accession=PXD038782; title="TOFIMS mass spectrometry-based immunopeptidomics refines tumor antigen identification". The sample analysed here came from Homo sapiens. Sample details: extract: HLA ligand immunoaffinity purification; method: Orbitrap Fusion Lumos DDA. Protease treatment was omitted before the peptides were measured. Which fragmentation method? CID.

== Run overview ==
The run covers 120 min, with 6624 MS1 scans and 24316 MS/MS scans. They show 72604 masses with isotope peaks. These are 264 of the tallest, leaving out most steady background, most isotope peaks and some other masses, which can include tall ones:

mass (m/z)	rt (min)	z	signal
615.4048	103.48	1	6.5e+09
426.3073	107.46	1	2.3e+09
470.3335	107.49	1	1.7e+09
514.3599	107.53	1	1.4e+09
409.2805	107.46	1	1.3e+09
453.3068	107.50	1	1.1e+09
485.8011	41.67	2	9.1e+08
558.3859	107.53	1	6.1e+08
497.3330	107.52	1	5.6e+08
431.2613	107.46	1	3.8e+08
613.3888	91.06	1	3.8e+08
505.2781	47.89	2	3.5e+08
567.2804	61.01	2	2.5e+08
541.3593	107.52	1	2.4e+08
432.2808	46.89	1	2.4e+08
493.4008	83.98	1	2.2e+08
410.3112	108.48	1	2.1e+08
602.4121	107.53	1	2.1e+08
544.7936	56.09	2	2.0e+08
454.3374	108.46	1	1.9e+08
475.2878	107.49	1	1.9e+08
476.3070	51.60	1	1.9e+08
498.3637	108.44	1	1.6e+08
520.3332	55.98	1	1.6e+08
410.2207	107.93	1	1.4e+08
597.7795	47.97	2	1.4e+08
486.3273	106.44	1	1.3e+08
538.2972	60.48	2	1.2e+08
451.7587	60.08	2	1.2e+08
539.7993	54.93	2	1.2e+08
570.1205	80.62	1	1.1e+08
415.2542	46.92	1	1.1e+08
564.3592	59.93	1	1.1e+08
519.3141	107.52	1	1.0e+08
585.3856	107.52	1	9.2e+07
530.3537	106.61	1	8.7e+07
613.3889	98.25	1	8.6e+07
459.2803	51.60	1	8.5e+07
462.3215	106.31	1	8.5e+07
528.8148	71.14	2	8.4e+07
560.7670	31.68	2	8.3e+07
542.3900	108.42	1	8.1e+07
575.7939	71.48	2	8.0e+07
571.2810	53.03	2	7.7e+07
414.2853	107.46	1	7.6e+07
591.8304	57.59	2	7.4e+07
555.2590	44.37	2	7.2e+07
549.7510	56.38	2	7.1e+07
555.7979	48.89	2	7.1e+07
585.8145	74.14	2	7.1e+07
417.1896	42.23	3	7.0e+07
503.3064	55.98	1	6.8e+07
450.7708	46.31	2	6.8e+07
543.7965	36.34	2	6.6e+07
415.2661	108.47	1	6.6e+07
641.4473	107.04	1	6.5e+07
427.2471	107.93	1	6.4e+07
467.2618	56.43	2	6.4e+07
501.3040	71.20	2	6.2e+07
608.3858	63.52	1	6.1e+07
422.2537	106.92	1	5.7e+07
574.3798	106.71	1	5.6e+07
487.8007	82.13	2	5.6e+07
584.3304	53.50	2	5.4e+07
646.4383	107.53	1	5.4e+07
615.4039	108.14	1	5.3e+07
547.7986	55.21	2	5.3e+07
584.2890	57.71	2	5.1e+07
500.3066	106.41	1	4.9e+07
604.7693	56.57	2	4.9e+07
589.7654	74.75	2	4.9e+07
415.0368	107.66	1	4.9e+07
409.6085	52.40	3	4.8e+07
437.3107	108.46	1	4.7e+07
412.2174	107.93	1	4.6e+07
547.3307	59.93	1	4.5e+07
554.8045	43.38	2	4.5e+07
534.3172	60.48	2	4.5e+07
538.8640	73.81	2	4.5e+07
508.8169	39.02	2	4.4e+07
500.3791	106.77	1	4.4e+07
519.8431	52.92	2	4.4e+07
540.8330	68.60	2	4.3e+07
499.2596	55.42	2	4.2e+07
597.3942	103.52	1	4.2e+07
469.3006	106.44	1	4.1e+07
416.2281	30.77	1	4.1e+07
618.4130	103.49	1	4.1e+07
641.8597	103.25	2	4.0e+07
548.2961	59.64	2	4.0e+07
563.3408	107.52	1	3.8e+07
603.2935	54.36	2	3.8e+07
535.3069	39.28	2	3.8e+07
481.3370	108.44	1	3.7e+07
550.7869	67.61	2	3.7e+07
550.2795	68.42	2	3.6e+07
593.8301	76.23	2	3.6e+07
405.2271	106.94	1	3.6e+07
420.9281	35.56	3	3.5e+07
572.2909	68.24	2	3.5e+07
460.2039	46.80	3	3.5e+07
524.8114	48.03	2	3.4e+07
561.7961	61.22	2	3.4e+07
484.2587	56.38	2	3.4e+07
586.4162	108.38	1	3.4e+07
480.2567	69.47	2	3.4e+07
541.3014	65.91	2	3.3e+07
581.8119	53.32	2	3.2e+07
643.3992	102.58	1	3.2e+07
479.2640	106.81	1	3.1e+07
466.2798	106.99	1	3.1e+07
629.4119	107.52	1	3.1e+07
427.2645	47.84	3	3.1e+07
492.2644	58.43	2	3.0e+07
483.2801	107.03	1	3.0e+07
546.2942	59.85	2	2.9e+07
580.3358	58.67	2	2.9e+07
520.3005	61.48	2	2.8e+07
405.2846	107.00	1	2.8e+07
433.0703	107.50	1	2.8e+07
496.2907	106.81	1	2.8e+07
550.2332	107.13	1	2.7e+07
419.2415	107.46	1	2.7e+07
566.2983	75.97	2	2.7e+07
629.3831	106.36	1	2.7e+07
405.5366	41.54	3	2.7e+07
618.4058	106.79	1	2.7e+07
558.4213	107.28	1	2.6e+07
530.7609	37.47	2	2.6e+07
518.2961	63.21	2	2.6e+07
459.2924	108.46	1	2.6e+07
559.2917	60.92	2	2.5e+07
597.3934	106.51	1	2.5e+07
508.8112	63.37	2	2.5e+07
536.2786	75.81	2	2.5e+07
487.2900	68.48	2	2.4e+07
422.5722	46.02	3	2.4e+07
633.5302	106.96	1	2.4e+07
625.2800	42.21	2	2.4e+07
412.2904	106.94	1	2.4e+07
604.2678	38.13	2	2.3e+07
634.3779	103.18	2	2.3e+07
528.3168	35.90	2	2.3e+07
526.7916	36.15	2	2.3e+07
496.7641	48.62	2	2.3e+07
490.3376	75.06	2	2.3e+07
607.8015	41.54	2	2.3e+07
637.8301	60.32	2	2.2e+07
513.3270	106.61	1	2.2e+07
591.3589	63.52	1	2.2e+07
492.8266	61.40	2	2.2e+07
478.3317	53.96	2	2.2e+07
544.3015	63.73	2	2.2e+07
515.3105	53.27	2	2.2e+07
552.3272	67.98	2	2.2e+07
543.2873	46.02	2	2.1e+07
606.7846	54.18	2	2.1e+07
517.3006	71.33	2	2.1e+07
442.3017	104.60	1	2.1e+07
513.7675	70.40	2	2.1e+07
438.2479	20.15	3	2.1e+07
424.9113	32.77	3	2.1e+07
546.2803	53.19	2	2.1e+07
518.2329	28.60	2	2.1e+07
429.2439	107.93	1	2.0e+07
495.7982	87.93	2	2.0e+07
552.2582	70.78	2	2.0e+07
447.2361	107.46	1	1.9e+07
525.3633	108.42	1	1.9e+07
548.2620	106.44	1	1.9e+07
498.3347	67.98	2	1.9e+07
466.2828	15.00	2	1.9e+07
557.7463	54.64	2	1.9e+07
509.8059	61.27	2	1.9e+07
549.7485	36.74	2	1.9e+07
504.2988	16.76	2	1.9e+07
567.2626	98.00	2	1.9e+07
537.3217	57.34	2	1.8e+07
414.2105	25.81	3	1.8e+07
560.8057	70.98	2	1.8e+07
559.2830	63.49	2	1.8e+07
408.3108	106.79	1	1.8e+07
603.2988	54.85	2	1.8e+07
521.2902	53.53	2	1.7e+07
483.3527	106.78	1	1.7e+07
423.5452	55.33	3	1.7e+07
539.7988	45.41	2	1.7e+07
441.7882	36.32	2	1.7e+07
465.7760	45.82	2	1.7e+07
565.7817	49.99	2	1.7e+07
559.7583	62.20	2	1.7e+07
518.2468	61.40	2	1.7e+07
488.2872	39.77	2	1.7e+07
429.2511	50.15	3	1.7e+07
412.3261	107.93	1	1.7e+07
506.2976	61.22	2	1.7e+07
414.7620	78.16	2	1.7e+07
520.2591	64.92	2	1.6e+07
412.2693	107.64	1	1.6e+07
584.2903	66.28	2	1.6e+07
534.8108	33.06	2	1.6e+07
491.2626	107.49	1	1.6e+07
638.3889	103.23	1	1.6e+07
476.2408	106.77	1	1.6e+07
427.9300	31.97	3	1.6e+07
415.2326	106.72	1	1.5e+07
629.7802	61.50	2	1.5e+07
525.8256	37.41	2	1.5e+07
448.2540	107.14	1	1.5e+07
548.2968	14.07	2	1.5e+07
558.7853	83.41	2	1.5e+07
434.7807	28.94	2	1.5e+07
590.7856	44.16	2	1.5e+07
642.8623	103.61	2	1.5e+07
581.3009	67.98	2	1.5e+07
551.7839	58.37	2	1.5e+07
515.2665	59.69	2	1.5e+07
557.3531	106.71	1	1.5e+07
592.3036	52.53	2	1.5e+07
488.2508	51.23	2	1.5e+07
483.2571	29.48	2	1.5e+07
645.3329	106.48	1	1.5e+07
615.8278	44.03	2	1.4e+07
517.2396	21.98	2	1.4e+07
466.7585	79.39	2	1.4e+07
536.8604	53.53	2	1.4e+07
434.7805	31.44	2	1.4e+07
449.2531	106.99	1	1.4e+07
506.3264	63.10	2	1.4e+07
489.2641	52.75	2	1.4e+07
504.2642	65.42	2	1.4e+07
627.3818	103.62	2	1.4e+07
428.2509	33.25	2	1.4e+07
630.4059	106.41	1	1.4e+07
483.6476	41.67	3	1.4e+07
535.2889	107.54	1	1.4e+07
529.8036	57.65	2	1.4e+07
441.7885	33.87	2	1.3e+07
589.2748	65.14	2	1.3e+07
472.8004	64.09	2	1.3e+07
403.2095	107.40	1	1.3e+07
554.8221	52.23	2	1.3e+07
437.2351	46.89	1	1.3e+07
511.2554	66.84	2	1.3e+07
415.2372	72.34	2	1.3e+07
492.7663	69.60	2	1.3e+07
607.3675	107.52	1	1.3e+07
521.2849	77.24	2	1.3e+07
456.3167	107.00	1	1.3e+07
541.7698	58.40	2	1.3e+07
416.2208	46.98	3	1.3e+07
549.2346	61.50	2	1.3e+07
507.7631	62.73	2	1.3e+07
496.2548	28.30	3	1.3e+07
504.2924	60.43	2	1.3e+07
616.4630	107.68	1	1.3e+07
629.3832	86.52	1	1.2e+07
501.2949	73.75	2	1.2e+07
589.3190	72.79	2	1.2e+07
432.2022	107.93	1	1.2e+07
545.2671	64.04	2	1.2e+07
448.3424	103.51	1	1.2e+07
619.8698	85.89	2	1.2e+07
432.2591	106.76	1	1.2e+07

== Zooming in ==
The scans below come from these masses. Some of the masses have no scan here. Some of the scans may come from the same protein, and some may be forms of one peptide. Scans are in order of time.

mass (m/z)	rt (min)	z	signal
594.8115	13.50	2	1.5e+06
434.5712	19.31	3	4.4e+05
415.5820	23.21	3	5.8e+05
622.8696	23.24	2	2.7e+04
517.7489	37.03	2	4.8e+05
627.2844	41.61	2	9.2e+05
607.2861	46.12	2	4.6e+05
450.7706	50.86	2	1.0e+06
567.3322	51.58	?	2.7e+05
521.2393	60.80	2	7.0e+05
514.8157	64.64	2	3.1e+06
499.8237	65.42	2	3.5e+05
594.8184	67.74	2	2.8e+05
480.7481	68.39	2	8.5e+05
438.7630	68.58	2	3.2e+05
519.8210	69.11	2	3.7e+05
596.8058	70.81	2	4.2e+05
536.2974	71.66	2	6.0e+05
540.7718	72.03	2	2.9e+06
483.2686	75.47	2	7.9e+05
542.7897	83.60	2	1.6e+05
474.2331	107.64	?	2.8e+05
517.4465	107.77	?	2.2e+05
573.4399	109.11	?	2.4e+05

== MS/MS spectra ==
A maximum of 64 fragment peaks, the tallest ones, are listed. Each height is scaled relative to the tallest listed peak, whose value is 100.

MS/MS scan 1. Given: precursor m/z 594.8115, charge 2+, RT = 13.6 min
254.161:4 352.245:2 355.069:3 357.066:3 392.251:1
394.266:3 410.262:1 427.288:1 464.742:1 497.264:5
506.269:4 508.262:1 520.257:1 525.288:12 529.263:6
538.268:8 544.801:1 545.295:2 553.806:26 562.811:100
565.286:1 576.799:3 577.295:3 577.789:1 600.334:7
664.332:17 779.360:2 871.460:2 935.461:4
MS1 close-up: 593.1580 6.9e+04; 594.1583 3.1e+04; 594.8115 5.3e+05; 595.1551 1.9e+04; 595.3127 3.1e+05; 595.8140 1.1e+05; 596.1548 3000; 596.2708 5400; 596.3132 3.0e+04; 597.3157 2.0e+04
Best match: RPRDKQM[Oxidation]EL (prob. 99%)
Source protein: Protein HTATIP2 (HTATIP2, Q9BUP3)
Labelled peaks:
| m/z | ion |
|---|---|
| 562.811 | parent-CH4SO(2+) |
| 664.332 | y5 |
| 525.288 | b4 |
| 600.334 | y5-CH4SO |
| 529.263 | b8(2+) |
| 254.161 | b2 |
| 935.461 | y7 |
| 779.360 | y6 |
| 871.460 | y7-CH4SO |
| 520.257 | b8-H2O(2+) |
| 410.262 | b3 |
| 464.742 | b7(2+) |
| 392.251 | b3-H2O |
| 508.262 | b4-NH3 |

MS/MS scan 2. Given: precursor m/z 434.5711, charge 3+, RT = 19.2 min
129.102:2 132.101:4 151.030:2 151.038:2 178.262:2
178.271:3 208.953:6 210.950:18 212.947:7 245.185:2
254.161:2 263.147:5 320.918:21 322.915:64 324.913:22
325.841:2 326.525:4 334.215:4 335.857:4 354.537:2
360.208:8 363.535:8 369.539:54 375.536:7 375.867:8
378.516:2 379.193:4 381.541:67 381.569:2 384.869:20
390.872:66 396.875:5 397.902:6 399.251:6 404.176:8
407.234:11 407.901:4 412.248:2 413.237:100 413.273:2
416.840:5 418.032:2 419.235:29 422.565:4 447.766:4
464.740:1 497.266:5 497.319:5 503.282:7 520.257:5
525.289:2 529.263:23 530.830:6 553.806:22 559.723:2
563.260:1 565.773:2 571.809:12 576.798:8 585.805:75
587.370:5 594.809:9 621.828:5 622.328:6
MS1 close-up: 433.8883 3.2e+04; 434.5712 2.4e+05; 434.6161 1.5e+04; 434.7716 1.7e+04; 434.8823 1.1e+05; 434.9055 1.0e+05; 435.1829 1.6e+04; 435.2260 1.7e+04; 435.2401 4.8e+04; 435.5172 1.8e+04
Relative to scan 1, this peptide measures about 113.08 Da heavier. The peaks in common include that scan's b2, b4, b7(2+) and b8(2+).
Best match: RPRDKQM[Oxidation]ELL (prob. 99%)
Source protein: Protein HTATIP2 (HTATIP2, Q9BUP3)
Labelled peaks:
| m/z | ion |
|---|---|
| 413.237 | parent-CH4SO(3+) |
| 585.805 | b9(2+) |
| 529.263 | b8(2+) |
| 576.798 | b9-H2O(2+) |
| 520.257 | b8-H2O(2+) |
| 263.147 | b4(2+) |
| 132.101 | y1 |
| 245.185 | y2 |
| 254.161 | b2 |
| 525.289 | b4 |
| 464.740 | b7(2+) |

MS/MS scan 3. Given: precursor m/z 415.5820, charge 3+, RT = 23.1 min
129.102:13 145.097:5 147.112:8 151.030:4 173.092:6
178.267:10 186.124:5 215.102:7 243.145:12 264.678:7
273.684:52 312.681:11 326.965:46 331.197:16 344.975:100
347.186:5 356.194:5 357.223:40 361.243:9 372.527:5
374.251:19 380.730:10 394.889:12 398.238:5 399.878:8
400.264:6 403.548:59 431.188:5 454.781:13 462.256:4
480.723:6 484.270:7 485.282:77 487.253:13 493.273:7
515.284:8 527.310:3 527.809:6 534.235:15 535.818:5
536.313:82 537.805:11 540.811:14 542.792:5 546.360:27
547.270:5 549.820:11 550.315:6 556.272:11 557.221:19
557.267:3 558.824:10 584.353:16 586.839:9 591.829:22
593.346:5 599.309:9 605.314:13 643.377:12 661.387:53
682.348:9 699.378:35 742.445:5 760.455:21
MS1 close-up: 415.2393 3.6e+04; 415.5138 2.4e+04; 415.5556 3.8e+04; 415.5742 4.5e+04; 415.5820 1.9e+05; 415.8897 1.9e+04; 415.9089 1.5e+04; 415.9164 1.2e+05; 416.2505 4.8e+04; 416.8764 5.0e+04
Best match: RSIQVDGKTIK (prob. 99%)
Source protein: Ras-related protein Rab-11B (RAB11B, Q15907) (or a close relative)
Labelled peaks:
| m/z | ion |
|---|---|
| 485.282 | b4 |
| 661.387 | y6 |
| 273.684 | y5(2+) |
| 357.223 | b3 |
| 699.378 | b6 |
| 546.360 | y5 |
| 760.455 | y7 |
| 584.353 | b5 |
| 331.197 | y6(2+) |
| 540.811 | b10-H2O(2+) |
| 129.102 | y1-H2O |
| 243.145 | b4(2+) |
| 643.377 | y6-H2O |
| 549.820 | b10(2+) |
| 380.730 | y7(2+) |
| 361.243 | y3 |
| 682.348 | b6-NH3 |
| 147.112 | y1 |
| 493.273 | b9(2+) |
| 215.102 | internal VD |
| 264.678 | y5-H2O(2+) |
| 484.270 | b9-H2O(2+) |
| 535.818 | y10-H2O(2+) |
| 742.445 | y7-H2O |
| 186.124 | internal GK |

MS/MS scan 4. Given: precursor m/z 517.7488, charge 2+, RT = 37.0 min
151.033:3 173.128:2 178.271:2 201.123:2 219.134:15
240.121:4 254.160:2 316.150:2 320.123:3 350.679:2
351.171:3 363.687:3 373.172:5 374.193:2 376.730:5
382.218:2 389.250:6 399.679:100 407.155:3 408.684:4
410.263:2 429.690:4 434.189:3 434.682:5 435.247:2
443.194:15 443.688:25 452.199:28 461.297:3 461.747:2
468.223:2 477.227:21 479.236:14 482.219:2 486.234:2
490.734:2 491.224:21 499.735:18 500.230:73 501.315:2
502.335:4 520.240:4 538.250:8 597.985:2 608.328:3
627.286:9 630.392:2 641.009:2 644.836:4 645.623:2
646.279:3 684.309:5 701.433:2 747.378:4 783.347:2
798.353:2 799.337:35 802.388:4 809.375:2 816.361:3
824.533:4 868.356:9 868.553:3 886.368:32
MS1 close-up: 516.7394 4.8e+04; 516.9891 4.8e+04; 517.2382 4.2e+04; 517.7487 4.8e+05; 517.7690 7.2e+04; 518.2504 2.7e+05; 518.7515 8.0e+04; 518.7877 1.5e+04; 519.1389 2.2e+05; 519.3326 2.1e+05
Best match: QPRDFGDSL (prob. 99%)
Source protein: Intermembrane lipid transfer protein VPS13C (VPS13C, Q709C8)
Labelled peaks:
| m/z | ion |
|---|---|
| 399.679 | b7-H2O(2+) |
| 799.337 | b7-NH3 |
| 886.368 | b8-NH3 |
| 452.199 | b8(2+) |
| 443.688 | b8-NH3(2+) |
| 443.194 | b8-H2O(2+) |
| 219.134 | y2 |
| 479.236 | b4-H2O |
| 627.286 | b5-NH3 |
| 538.250 | y5 |
| 684.309 | b6-NH3 |
| 373.172 | y4-H2O |
| 240.121 | b4-H2O(2+) |
| 408.684 | b7(2+) |
| 520.240 | y5-H2O |
| 407.155 | internal FGDS |
| 320.123 | internal DFG |
| 351.171 | b6(2+) |
| 816.361 | b7 |
| 316.150 | y3-H2O |
| 382.218 | b3 |
| 254.160 | internal PR |
| 798.353 | b7-H2O |
| 201.123 | y2-H2O |
| 809.375 | y7 |

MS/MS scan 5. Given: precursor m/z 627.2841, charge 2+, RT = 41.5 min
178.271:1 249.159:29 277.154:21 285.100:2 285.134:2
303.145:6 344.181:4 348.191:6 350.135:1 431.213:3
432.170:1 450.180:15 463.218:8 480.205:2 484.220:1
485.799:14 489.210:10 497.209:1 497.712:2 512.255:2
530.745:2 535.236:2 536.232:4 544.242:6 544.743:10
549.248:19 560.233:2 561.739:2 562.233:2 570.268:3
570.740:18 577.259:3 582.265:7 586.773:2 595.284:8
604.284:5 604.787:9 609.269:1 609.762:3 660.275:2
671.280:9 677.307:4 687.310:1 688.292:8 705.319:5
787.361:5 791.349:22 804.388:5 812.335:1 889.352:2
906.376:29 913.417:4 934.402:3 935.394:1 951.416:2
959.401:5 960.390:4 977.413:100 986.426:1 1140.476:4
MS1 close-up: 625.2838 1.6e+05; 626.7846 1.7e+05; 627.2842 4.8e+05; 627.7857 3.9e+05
Best match: IYADNQVM[Oxidation]HF (prob. 99%)
Source protein: DNA polymerase epsilon catalytic subunit A (POLE, Q07864)
Labelled peaks:
| m/z | ion |
|---|---|
| 977.413 | y8 |
| 906.376 | y7 |
| 249.159 | a2 |
| 791.349 | y6 |
| 277.154 | b2 |
| 549.248 | y4 |
| 570.740 | y9(2+) |
| 450.180 | y3 |
| 489.210 | y8(2+) |
| 544.743 | b9(2+) |
| 463.218 | b4 |
| 595.284 | parent-CH4SO(2+) |
| 688.292 | b6-NH3 |
| 303.145 | y2 |
| 348.191 | b3 |
| 804.388 | b7 |
| 787.361 | b7-NH3 |
| 705.319 | b6 |
| 959.401 | y8-H2O |
| 677.307 | y5 |
| 960.390 | y8-NH3 |
| 1140.476 | y9 |
| 913.417 | y8-CH4SO |
| 536.232 | b9-NH3(2+) |
| 934.402 | b8-NH3 |
| 577.259 | b5 |
| 561.739 | y9-H2O(2+) |
| 660.275 | y5-NH3 |
| 951.416 | b8 |
| 889.352 | y7-NH3 |
| 562.233 | y9-NH3(2+) |
| 560.233 | b5-NH3 |
| 480.205 | y8-H2O(2+) |
| 285.134 | y2-H2O |
| 285.100 | internal M[Oxidation]H |
| 350.135 | internal YAD |
| 432.170 | y3-H2O |
| 687.310 | b6-H2O |

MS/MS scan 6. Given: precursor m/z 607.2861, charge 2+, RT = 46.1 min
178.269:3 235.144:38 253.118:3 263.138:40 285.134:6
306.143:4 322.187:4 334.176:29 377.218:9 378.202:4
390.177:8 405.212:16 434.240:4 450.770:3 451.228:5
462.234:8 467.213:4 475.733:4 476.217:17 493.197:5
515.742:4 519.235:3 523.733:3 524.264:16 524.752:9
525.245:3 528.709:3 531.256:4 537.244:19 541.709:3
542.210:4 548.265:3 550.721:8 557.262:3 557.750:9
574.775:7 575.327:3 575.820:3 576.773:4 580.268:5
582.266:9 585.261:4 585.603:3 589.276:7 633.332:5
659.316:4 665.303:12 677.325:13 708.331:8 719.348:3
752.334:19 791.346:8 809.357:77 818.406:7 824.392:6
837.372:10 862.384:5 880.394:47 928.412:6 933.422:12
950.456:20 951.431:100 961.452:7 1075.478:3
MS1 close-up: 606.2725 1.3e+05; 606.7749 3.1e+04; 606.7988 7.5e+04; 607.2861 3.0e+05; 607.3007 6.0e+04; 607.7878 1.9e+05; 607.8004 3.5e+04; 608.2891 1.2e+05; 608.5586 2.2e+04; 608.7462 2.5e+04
Best match: VYAAGSQFHSF (prob. 99%)
Source protein: Alanine aminotransferase 1 (GPT, P24298)
Labelled peaks:
| m/z | ion |
|---|---|
| 951.431 | y9 |
| 809.357 | y7 |
| 880.394 | y8 |
| 263.138 | b2 |
| 235.144 | a2 |
| 334.176 | b3 |
| 752.334 | y6 |
| 537.244 | y4 |
| 476.217 | y9(2+) |
| 405.212 | b4 |
| 677.325 | b7 |
| 665.303 | y5 |
| 933.422 | y9-H2O |
| 557.750 | y10(2+) |
| 377.218 | a4 |
| 791.346 | y7-H2O |
| 390.177 | y3 |
| 462.234 | b5 |
| 961.452 | b9 |
| 824.392 | b8 |
| 285.134 | internal FH |
| 862.384 | y8-H2O |
| 531.256 | b6-H2O |
| 306.143 | internal YAA |
| 467.213 | y9-H2O(2+) |
| 659.316 | b7-H2O |
| 434.240 | a5 |
| 515.742 | b10-H2O(2+) |
| 253.118 | y2 |
| 519.235 | y4-H2O |

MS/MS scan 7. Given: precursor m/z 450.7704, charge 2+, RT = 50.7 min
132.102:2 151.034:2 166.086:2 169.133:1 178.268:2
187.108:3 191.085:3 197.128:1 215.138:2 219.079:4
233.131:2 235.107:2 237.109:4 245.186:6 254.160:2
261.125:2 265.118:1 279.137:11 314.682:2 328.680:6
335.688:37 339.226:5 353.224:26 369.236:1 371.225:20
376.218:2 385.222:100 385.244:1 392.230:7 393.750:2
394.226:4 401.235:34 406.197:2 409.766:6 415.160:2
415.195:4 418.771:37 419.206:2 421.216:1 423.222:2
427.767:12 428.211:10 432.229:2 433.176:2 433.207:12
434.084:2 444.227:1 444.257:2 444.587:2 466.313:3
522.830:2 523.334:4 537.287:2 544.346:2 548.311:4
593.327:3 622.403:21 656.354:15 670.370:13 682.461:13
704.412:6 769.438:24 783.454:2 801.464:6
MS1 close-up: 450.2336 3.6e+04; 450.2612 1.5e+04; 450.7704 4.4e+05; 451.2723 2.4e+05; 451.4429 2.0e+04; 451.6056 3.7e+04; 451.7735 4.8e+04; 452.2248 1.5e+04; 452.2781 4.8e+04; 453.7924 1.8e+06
Best match: VPRLGVM[Oxidation]L (prob. 99%)
Source protein: Inositol-3-phosphate synthase 1 (ISYNA1, Q9NPH2)
Labelled peaks:
| m/z | ion |
|---|---|
| 385.222 | b7(2+) |
| 418.771 | parent-CH4SO(2+) |
| 401.235 | y7(2+) |
| 769.438 | b7 |
| 622.403 | b6 |
| 670.370 | internal PRLGVM[Oxidation] |
| 279.137 | y2 |
| 704.412 | y6 |
| 801.464 | y7 |
| 523.334 | b5 |
| 548.311 | y5 |
| 466.313 | b4 |
| 376.218 | b7-H2O(2+) |
| 215.138 | y2-CH4SO |
| 132.102 | y1 |
| 261.125 | y2-H2O |
| 254.160 | internal PR |
| 197.128 | b2 |
| 369.236 | y7-CH4SO(2+) |
| 169.133 | a2 |

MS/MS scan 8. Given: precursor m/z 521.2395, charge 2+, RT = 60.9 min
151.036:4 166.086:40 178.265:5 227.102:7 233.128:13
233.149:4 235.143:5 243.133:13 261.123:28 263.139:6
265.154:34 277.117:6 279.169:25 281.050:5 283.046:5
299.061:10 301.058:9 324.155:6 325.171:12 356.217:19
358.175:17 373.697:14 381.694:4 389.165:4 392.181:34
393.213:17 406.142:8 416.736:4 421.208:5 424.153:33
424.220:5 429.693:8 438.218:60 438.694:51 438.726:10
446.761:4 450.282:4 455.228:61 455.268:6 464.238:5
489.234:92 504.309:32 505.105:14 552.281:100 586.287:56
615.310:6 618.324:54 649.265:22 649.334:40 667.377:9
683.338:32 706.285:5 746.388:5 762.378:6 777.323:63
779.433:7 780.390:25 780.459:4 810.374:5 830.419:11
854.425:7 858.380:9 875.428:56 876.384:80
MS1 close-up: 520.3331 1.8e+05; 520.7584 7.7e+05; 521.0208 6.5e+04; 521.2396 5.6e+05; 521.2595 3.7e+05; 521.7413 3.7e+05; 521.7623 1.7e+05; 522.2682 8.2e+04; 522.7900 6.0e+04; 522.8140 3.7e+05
Best match: EFM[Oxidation]PQGAVF (prob. 99%)
Source protein: Golgi apparatus protein 1 (GLG1, Q92896)
Labelled peaks:
| m/z | ion |
|---|---|
| 876.384 | b8 |
| 777.323 | b7 |
| 618.324 | y6 |
| 166.086 | y1 |
| 265.154 | y2 |
| 424.153 | b3 |
| 649.265 | b5 |
| 393.213 | y4 |
| 858.380 | b8-H2O |
| 406.142 | b3-H2O |
| 277.117 | b2 |
| 706.285 | b6 |
Likely also present: PYPPPPPEF (2+, m/z 520.76): b2 261.123, b3 358.175, y3 392.181, b4 455.228, y4 489.234, b5 552.281, y5 586.287, b6 649.334, y6 683.338, b7 746.388, y7 780.390, b8 875.428

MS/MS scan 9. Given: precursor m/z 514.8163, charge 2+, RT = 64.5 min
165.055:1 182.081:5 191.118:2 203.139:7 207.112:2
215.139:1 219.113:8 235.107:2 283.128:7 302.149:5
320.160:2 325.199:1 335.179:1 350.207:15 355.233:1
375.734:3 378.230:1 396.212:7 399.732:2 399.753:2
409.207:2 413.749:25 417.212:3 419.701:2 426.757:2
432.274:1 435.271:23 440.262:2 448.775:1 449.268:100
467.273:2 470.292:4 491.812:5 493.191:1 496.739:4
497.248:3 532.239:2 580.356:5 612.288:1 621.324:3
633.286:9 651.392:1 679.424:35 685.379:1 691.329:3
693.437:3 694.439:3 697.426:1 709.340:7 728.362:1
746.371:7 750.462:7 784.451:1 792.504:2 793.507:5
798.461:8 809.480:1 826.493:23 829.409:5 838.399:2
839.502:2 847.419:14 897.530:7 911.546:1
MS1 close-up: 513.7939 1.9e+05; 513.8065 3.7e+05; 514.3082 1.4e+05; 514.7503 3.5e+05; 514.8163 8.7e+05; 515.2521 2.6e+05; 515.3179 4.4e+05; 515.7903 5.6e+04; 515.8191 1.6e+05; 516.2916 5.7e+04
Best match: APRAALVFAL (prob. 99%)
Source protein: Transmembrane protein 154 (TMEM154, Q6P9G4)
Labelled peaks:
| m/z | ion |
|---|---|
| 679.424 | b7 |
| 413.749 | b8(2+) |
| 826.493 | b8 |
| 350.207 | y3 |
| 219.113 | internal FA |
| 203.139 | y2 |
| 897.530 | b9 |
| 580.356 | b6 |
| 191.118 | internal FA-CO |
| 467.273 | b5 |
| 440.262 | b9-H2O(2+) |
| 325.199 | b3 |
| 355.233 | internal AALV |

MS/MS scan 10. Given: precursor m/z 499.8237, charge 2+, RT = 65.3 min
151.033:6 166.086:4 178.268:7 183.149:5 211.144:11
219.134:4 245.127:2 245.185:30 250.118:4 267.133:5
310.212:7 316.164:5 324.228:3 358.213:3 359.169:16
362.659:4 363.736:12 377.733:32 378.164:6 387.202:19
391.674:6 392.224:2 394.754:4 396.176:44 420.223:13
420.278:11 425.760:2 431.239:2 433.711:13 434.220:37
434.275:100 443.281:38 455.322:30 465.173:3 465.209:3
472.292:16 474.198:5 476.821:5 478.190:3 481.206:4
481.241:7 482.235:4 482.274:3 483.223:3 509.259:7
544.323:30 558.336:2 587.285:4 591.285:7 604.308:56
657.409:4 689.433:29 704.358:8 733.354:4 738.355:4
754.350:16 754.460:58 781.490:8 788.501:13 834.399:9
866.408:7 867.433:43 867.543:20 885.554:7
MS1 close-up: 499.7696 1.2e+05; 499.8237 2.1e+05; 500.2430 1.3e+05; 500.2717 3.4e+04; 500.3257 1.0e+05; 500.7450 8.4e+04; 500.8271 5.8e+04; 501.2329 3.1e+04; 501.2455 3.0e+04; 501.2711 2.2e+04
Best match: LPVPHPILI (prob. 99%)
Source protein: Protein HID1 (HID1, Q8IV36)
Labelled peaks:
| m/z | ion |
|---|---|
| 434.275 | b8(2+) |
| 754.460 | b7 |
| 443.281 | y8(2+) |
| 377.733 | b7(2+) |
| 544.323 | b5 |
| 245.185 | y2 |
| 455.322 | y4 |
| 689.433 | y6 |
| 867.543 | b8 |
| 788.501 | y7 |
| 211.144 | b2 |
| 885.554 | y8 |
| 310.212 | b3 |
| 183.149 | a2 |
| 394.754 | y7(2+) |
| 324.228 | internal PIL |
| 558.336 | internal PHPIL |
| 431.239 | internal PVPH |

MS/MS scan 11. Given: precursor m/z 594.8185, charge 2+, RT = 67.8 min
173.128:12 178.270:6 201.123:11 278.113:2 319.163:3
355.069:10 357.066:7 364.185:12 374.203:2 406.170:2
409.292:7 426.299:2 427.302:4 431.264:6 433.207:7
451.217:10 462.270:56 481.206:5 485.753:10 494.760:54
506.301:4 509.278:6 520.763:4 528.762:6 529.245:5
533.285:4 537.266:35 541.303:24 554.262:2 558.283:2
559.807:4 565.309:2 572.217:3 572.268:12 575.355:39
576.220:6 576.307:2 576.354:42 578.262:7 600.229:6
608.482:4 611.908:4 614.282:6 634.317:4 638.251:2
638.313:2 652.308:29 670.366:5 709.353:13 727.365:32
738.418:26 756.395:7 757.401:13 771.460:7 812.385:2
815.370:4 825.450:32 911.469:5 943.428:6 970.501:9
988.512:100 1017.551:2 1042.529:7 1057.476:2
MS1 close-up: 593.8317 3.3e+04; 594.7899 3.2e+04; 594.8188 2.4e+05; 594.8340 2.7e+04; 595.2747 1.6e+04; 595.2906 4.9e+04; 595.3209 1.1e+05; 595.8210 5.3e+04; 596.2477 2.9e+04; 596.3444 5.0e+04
Best match: SIYSYLPAFK (prob. 99%)
Source protein: Glycogenin-1 (GYG1, P46976)
Labelled peaks:
| m/z | ion |
|---|---|
| 988.512 | y8 |
| 462.270 | y4 |
| 494.760 | y8(2+) |
| 575.355 | y5 |
| 825.450 | y7 |
| 727.365 | b6 |
| 738.418 | y6 |
| 709.353 | b6-H2O |
| 173.128 | a2 |
| 364.185 | b3 |
| 201.123 | b2 |
| 485.753 | y8-H2O(2+) |
| 451.217 | b4 |
| 970.501 | y8-H2O |
| 1042.529 | b9 |
| 433.207 | b4-H2O |
| 614.282 | b5 |

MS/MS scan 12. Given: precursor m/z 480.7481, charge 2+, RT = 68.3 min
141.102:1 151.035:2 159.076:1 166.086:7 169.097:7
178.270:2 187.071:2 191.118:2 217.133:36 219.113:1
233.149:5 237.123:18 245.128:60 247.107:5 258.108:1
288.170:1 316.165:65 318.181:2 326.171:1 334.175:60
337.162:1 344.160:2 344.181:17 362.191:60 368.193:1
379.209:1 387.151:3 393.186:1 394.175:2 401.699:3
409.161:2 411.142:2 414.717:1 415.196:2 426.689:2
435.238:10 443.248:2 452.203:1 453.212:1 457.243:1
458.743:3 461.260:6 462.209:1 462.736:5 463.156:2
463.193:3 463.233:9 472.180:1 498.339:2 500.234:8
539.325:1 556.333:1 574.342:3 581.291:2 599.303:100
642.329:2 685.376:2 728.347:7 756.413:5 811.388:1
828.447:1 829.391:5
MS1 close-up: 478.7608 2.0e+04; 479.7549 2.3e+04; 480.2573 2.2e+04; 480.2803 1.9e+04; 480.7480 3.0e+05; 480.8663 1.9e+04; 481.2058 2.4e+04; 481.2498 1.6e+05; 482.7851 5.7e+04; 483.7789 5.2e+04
Best match: DAAELVETI (prob. 99%)
Source protein: Pyridoxal-dependent decarboxylase domain-containing protein 1 (PDXDC1, Q6P996)
Labelled peaks:
| m/z | ion |
|---|---|
| 599.303 | b6 |
| 362.191 | y3 |
| 344.181 | y3-H2O |
| 500.234 | b5 |
| 728.347 | b7 |
| 461.260 | y4 |
| 829.391 | b8 |
| 233.149 | y2 |
| 756.413 | y7-H2O |
| 387.151 | b4 |
| 574.342 | y5 |
| 685.376 | y6-H2O |
| 187.071 | b2 |
| 443.248 | y4-H2O |
| 581.291 | b6-H2O |
| 556.333 | y5-H2O |
| 159.076 | a2 |
| 258.108 | b3 |
| 811.388 | b8-H2O |

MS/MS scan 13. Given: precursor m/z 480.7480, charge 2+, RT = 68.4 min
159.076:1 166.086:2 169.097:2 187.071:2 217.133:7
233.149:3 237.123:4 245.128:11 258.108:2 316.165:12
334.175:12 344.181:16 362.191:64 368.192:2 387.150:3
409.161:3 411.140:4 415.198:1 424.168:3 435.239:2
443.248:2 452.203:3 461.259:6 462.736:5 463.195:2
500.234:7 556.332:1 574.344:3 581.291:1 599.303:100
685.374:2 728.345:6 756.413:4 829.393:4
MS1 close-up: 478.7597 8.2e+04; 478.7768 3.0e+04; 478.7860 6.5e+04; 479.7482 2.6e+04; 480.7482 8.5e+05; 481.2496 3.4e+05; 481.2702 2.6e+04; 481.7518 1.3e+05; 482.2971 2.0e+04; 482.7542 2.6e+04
The same precursor as scan 12 and at about the same time. The peaks in common include that scan's b5, b6, b7, b8, y2, y3, y4 and y5.
Best match: DAAELVETI (prob. 99%)
Source protein: Pyridoxal-dependent decarboxylase domain-containing protein 1 (PDXDC1, Q6P996)
Labelled peaks:
| m/z | ion |
|---|---|
| 599.303 | b6 |
| 362.191 | y3 |
| 344.181 | y3-H2O |
| 500.234 | b5 |
| 728.345 | b7 |
| 461.259 | y4 |
| 829.393 | b8 |
| 756.413 | y7-H2O |
| 233.149 | y2 |
| 387.150 | b4 |
| 574.344 | y5 |
| 685.374 | y6-H2O |
| 187.071 | b2 |
| 443.248 | y4-H2O |
| 258.108 | b3 |
| 556.332 | y5-H2O |
| 159.076 | a2 |
| 581.291 | b6-H2O |

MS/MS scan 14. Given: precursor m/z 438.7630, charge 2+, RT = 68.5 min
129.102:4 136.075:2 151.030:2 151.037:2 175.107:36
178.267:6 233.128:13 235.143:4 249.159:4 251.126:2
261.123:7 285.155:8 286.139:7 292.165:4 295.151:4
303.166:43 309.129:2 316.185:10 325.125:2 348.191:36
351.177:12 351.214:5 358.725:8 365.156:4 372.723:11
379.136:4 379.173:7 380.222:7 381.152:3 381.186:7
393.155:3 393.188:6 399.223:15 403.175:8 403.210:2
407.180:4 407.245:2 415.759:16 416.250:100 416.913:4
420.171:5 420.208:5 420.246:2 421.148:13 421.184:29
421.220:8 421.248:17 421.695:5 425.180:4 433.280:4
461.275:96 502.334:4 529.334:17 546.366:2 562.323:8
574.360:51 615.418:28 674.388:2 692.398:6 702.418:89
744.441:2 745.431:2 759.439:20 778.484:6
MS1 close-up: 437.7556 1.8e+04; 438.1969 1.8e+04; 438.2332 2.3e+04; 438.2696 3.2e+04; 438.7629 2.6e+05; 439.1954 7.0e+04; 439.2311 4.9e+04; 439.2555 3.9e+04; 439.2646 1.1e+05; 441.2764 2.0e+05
Best match: IAYILQGV (prob. 99%)
Source protein: STE20-related kinase adapter protein alpha (STRADA, Q7RTN6)
Labelled peaks:
| m/z | ion |
|---|---|
| 416.250 | y4 |
| 461.275 | b4 |
| 702.418 | b6 |
| 574.360 | b5 |
| 303.166 | y3 |
| 348.191 | b3 |
| 175.107 | y2 |
| 759.439 | b7 |
| 529.334 | y5 |
| 399.223 | y4-NH3 |
| 285.155 | y3-H2O |
| 286.139 | y3-NH3 |
| 692.398 | y6 |
| 433.280 | a4 |
| 546.366 | a5 |
| 136.075 | imm(Y) |

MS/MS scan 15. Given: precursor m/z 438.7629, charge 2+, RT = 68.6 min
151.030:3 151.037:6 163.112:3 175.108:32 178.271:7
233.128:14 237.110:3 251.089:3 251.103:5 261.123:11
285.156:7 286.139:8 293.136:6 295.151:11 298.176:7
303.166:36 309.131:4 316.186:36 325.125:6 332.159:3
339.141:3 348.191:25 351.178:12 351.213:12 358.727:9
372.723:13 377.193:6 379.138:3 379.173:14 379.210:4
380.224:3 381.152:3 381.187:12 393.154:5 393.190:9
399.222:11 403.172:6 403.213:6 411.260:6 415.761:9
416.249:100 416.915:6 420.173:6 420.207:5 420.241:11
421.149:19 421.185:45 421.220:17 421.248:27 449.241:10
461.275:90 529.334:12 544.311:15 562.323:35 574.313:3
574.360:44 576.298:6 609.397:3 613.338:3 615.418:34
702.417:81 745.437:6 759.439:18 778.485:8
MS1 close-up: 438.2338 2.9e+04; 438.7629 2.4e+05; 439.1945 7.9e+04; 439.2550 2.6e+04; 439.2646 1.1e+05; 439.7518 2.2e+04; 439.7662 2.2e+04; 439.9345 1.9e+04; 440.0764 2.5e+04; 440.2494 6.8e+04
Same precursor as scan 14 and at about the same time. Shared peaks include scan 14's b4, b5, b6, b7, y2, y3, y4 and y5.
Best match: IAYILQGV (prob. 99%)
Source protein: STE20-related kinase adapter protein alpha (STRADA, Q7RTN6)
Labelled peaks:
| m/z | ion |
|---|---|
| 416.249 | y4 |
| 461.275 | b4 |
| 702.417 | b6 |
| 574.360 | b5 |
| 303.166 | y3 |
| 175.108 | y2 |
| 348.191 | b3 |
| 759.439 | b7 |
| 529.334 | y5 |
| 399.222 | y4-NH3 |
| 286.139 | y3-NH3 |
| 285.156 | y3-H2O |

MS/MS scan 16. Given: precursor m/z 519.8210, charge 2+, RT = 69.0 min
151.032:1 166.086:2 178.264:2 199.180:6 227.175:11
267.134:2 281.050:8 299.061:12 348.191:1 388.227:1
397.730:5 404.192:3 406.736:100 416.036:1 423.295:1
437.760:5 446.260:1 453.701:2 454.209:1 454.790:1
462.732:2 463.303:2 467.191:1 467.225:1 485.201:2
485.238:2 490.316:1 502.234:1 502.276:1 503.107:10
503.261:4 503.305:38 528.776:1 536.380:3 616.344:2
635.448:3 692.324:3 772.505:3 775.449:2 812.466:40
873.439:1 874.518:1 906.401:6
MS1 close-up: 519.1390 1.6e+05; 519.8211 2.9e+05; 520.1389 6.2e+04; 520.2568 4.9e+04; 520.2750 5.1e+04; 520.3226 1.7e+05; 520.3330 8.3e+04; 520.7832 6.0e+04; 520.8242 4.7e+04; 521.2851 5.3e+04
Best match: LLPVLVHTF (prob. 99%)
Source protein: Metaxin-1 (MTX1, Q13505)
Labelled peaks:
| m/z | ion |
|---|---|
| 406.736 | y7(2+) |
| 812.466 | y7 |
| 227.175 | b2 |
| 199.180 | a2 |
| 397.730 | y7-H2O(2+) |
| 503.261 | y4 |
| 404.192 | y3 |
| 772.505 | b7 |
| 635.448 | b6 |
| 536.380 | b5 |
| 267.134 | y2 |
| 166.086 | y1 |
| 616.344 | y5 |
| 423.295 | b4 |

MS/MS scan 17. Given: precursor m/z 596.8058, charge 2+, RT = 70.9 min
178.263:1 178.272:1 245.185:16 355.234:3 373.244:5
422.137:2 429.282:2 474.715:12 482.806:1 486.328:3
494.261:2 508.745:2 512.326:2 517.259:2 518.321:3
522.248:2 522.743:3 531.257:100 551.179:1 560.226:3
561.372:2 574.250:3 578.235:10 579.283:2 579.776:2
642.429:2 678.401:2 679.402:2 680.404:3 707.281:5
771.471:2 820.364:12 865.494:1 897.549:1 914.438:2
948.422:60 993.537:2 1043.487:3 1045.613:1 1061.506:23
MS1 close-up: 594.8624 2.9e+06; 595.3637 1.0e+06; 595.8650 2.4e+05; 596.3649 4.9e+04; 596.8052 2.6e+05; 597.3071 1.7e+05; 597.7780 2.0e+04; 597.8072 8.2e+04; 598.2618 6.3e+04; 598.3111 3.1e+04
Best match: [Gln->pyro-Glu]-QYM[Oxidation]ERLQLL (prob. 99%)
Source protein: Metaxin-1 (MTX1, Q13505)
Labelled peaks:
| m/z | ion |
|---|---|
| 531.257 | b8(2+) |
| 948.422 | b7 |
| 1061.506 | b8 |
| 245.185 | y2 |
| 474.715 | b7(2+) |
| 820.364 | b6 |
| 707.281 | b5 |
| 373.244 | y3 |
| 486.328 | y4 |
| 1043.487 | b8-H2O |
| 522.743 | b8-NH3(2+) |
| 355.234 | y3-H2O |
| 522.248 | b8-H2O(2+) |
| 422.137 | b3 |
| 642.429 | y5 |
| 771.471 | y6 |
| 551.179 | b4 |

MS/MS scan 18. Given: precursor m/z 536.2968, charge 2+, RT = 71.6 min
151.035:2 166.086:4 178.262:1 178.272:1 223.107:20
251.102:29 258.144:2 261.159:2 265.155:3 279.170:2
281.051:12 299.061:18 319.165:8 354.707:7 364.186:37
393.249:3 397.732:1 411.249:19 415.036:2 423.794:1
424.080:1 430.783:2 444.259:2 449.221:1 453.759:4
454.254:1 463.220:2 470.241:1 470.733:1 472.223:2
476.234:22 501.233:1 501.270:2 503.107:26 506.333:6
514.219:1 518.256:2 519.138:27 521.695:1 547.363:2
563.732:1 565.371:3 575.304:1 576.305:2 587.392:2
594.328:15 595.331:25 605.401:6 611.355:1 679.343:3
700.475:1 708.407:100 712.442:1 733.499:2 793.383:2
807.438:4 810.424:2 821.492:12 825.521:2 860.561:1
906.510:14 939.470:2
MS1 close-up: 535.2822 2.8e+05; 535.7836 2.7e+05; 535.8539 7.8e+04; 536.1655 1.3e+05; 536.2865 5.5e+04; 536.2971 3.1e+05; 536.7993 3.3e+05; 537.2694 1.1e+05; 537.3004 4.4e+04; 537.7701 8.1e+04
Best match: SYLPAFKVF (prob. 99%)
Source protein: Glycogenin-1 (GYG1, P46976)
Labelled peaks:
| m/z | ion |
|---|---|
| 708.407 | y6 |
| 364.186 | b3 |
| 251.102 | b2 |
| 223.107 | a2 |
| 411.249 | y7(2+) |
| 594.328 | y5-NH3 |
| 906.510 | b8 |
| 821.492 | y7 |
| 354.707 | y6(2+) |
| 166.086 | y1 |
| 807.438 | b7 |
| 453.759 | b8(2+) |
| 679.343 | b6 |
| 393.249 | y3 |
| 265.155 | y2 |
| 444.259 | internal PAFK |
| 611.355 | y5 |

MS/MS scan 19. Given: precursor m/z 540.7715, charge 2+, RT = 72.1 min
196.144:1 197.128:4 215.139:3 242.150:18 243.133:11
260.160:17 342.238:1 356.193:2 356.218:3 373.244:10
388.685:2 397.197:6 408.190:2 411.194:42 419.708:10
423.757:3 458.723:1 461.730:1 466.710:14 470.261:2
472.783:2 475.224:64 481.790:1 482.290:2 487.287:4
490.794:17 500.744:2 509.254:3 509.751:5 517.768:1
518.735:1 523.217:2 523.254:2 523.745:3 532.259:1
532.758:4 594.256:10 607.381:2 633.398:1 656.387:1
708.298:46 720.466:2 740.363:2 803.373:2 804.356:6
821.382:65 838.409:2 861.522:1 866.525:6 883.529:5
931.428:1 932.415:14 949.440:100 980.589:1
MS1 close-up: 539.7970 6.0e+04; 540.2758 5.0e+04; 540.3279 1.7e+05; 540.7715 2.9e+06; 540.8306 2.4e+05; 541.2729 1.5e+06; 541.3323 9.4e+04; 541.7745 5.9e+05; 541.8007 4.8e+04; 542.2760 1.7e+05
Best match: FPYDANIQI (prob. 98%)
Source protein: Intermembrane lipid transfer protein VPS13C (VPS13C, Q709C8)
Labelled peaks:
| m/z | ion |
|---|---|
| 949.440 | b8 |
| 821.382 | b7 |
| 708.298 | b6 |
| 242.150 | y2-H2O |
| 260.160 | y2 |
| 932.415 | b8-NH3 |
| 243.133 | y2-NH3 |
| 373.244 | y3 |
| 594.256 | b5 |
| 804.356 | b7-NH3 |
| 487.287 | y4 |
| 356.218 | y3-NH3 |
| 523.217 | b4 |
| 470.261 | y4-NH3 |
| 408.190 | b3 |
| 356.193 | internal NIQ |
| 803.373 | b7-H2O |
| 931.428 | b8-H2O |
| 532.259 | parent-NH3(2+) |

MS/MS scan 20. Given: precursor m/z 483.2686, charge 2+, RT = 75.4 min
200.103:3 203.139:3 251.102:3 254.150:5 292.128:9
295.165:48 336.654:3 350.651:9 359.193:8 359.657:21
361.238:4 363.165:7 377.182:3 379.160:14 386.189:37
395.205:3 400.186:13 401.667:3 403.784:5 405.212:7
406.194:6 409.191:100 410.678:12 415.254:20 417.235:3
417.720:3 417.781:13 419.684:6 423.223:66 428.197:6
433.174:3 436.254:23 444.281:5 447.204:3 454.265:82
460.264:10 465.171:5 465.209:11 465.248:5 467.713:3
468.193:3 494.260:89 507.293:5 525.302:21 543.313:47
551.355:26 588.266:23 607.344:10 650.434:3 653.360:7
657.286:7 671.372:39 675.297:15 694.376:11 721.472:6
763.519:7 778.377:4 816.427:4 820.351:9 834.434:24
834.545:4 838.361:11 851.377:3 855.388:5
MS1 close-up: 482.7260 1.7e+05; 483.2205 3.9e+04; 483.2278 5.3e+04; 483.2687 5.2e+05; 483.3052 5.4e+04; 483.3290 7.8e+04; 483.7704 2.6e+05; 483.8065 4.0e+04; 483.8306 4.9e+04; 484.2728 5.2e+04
Best match: ASISLAQYL (prob. 99%)
Source protein: Poly(rC)-binding protein 1 (PCBP1, Q15365) (or a close relative)
Labelled peaks:
| m/z | ion |
|---|---|
| 494.260 | y4 |
| 454.265 | b5-H2O |
| 423.223 | y3 |
| 295.165 | y2 |
| 543.313 | b6 |
| 671.372 | b7 |
| 834.434 | b8 |
| 525.302 | b6-H2O |
| 694.376 | y6 |
| 607.344 | y5 |
| 292.128 | internal QY |
| 359.193 | b4 |
| 653.360 | b7-H2O |
| 405.212 | y3-H2O |
| 363.165 | internal AQY |
| 406.194 | y3-NH3 |
| 254.150 | b3-H2O |
| 816.427 | b8-H2O |
| 200.103 | internal AQ |

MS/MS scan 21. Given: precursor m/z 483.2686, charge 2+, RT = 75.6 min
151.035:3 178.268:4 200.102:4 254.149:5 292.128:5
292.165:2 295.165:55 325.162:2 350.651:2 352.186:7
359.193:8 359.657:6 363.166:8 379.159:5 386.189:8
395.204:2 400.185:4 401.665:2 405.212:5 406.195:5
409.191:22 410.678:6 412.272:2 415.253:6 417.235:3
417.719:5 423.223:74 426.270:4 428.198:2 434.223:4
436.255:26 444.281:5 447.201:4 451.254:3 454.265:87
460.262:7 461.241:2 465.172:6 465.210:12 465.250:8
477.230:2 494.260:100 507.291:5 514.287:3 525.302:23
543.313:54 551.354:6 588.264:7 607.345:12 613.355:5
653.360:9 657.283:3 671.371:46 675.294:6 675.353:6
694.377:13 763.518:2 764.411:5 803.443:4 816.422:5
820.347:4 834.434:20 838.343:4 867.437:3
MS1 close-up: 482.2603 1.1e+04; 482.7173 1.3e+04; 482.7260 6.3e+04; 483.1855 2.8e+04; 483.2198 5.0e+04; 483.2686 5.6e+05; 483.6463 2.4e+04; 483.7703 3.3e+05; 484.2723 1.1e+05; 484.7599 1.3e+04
The same precursor as scan 20 and at about the same time. Shared peaks include that scan's b6, b7, b8, y2, y3, y4, y5 and y6.
Best match: ASISLAQYL (prob. 99%)
Source protein: Poly(rC)-binding protein 1 (PCBP1, Q15365) (or a close relative)
Labelled peaks:
| m/z | ion |
|---|---|
| 494.260 | y4 |
| 454.265 | b5-H2O |
| 423.223 | y3 |
| 295.165 | y2 |
| 543.313 | b6 |
| 671.371 | b7 |
| 525.302 | b6-H2O |
| 834.434 | b8 |
| 694.377 | y6 |
| 607.345 | y5 |
| 653.360 | b7-H2O |
| 363.166 | internal AQY |
| 359.193 | b4 |
| 406.195 | y3-NH3 |
| 405.212 | y3-H2O |
| 292.128 | internal QY |
| 816.422 | b8-H2O |
| 254.149 | b3-H2O |
| 200.102 | internal AQ |
| 477.230 | y4-NH3 |

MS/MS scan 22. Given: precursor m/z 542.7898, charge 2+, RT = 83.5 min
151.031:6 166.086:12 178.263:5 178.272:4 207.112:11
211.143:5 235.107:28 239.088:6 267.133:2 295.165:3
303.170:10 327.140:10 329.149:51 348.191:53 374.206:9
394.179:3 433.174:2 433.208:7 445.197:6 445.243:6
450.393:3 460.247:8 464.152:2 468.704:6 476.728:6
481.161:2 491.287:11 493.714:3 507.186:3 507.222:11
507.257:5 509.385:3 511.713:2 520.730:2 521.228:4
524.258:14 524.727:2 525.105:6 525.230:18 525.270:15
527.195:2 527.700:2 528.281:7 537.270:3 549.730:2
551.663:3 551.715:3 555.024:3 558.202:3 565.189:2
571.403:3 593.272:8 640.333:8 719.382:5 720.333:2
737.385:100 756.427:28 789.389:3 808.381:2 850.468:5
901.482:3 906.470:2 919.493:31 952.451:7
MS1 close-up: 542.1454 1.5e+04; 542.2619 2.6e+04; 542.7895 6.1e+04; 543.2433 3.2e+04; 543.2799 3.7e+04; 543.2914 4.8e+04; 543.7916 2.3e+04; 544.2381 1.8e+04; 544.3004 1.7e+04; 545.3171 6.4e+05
Best match: AYIPTPIYF (prob. 99%)
Source protein: Solute carrier organic anion transporter family member 5A1 (SLCO5A1, Q9H2Y9)
Labelled peaks:
| m/z | ion |
|---|---|
| 737.385 | y6 |
| 348.191 | b3 |
| 329.149 | y2 |
| 919.493 | b8 |
| 235.107 | b2 |
| 756.427 | b7 |
| 166.086 | y1 |
| 207.112 | a2 |
| 374.206 | internal YIP |
| 640.333 | y5 |
| 528.281 | b5-H2O |
| 445.243 | b4 |
| 850.468 | y7 |
| 211.143 | internal IP |
| 901.482 | b8-H2O |

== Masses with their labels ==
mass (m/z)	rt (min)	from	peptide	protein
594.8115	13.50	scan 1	RPRDKQM[Oxidation]EL	HTATIP2
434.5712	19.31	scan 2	RPRDKQM[Oxidation]ELL	HTATIP2
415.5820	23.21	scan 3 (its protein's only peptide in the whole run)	RSIQVDGKTIK	RAB11B (or a close relative) (rests on one peptide)
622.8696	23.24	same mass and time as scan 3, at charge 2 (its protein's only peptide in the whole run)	RSIQVDGKTIK	RAB11B (or a close relative) (rests on one peptide)
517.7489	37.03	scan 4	QPRDFGDSL	VPS13C
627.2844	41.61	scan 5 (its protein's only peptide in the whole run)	IYADNQVM[Oxidation]HF	POLE (rests on one peptide)
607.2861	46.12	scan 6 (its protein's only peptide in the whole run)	VYAAGSQFHSF	GPT (rests on one peptide)
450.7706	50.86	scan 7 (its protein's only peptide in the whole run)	VPRLGVM[Oxidation]L	ISYNA1 (rests on one peptide)
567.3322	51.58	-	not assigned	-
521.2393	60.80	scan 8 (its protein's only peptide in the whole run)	EFM[Oxidation]PQGAVF	GLG1 (rests on one peptide)
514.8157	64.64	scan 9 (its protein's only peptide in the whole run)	APRAALVFAL	TMEM154 (rests on one peptide)
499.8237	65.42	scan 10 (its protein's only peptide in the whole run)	LPVPHPILI	HID1 (rests on one peptide)
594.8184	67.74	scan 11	SIYSYLPAFK	GYG1
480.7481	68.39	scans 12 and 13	DAAELVETI	PDXDC1
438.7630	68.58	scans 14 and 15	IAYILQGV	STRADA
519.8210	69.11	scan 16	LLPVLVHTF	MTX1
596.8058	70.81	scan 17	[Gln->pyro-Glu]-QYM[Oxidation]ERLQLL	MTX1
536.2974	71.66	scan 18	SYLPAFKVF	GYG1
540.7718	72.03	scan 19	FPYDANIQI	VPS13C
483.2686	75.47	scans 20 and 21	ASISLAQYL	PCBP1 (or a close relative)
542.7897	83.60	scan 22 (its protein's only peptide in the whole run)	AYIPTPIYF	SLCO5A1 (rests on one peptide)
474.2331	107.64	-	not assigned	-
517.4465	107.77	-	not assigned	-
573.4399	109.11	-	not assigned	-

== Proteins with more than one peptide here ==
- Scans 1 and 2: 2 peptides of Protein HTATIP2 (HTATIP2, Q9BUP3). These scans cover residues 216-225 of its 242 residues.
- Scans 4 and 19: 2 peptides of Intermembrane lipid transfer protein VPS13C (VPS13C, Q709C8). These scans cover residues 3041-3049 and 3509-3517 of its 3753 residues.
- Scans 11 and 18: 2 peptides of Glycogenin-1 (GYG1, P46976). These scans cover residues 193-204 of its 350 residues.
- Scans 16 and 17: 2 peptides of Metaxin-1 (MTX1, Q13505). These scans cover residues 253-261 and 295-303 of its 466 residues.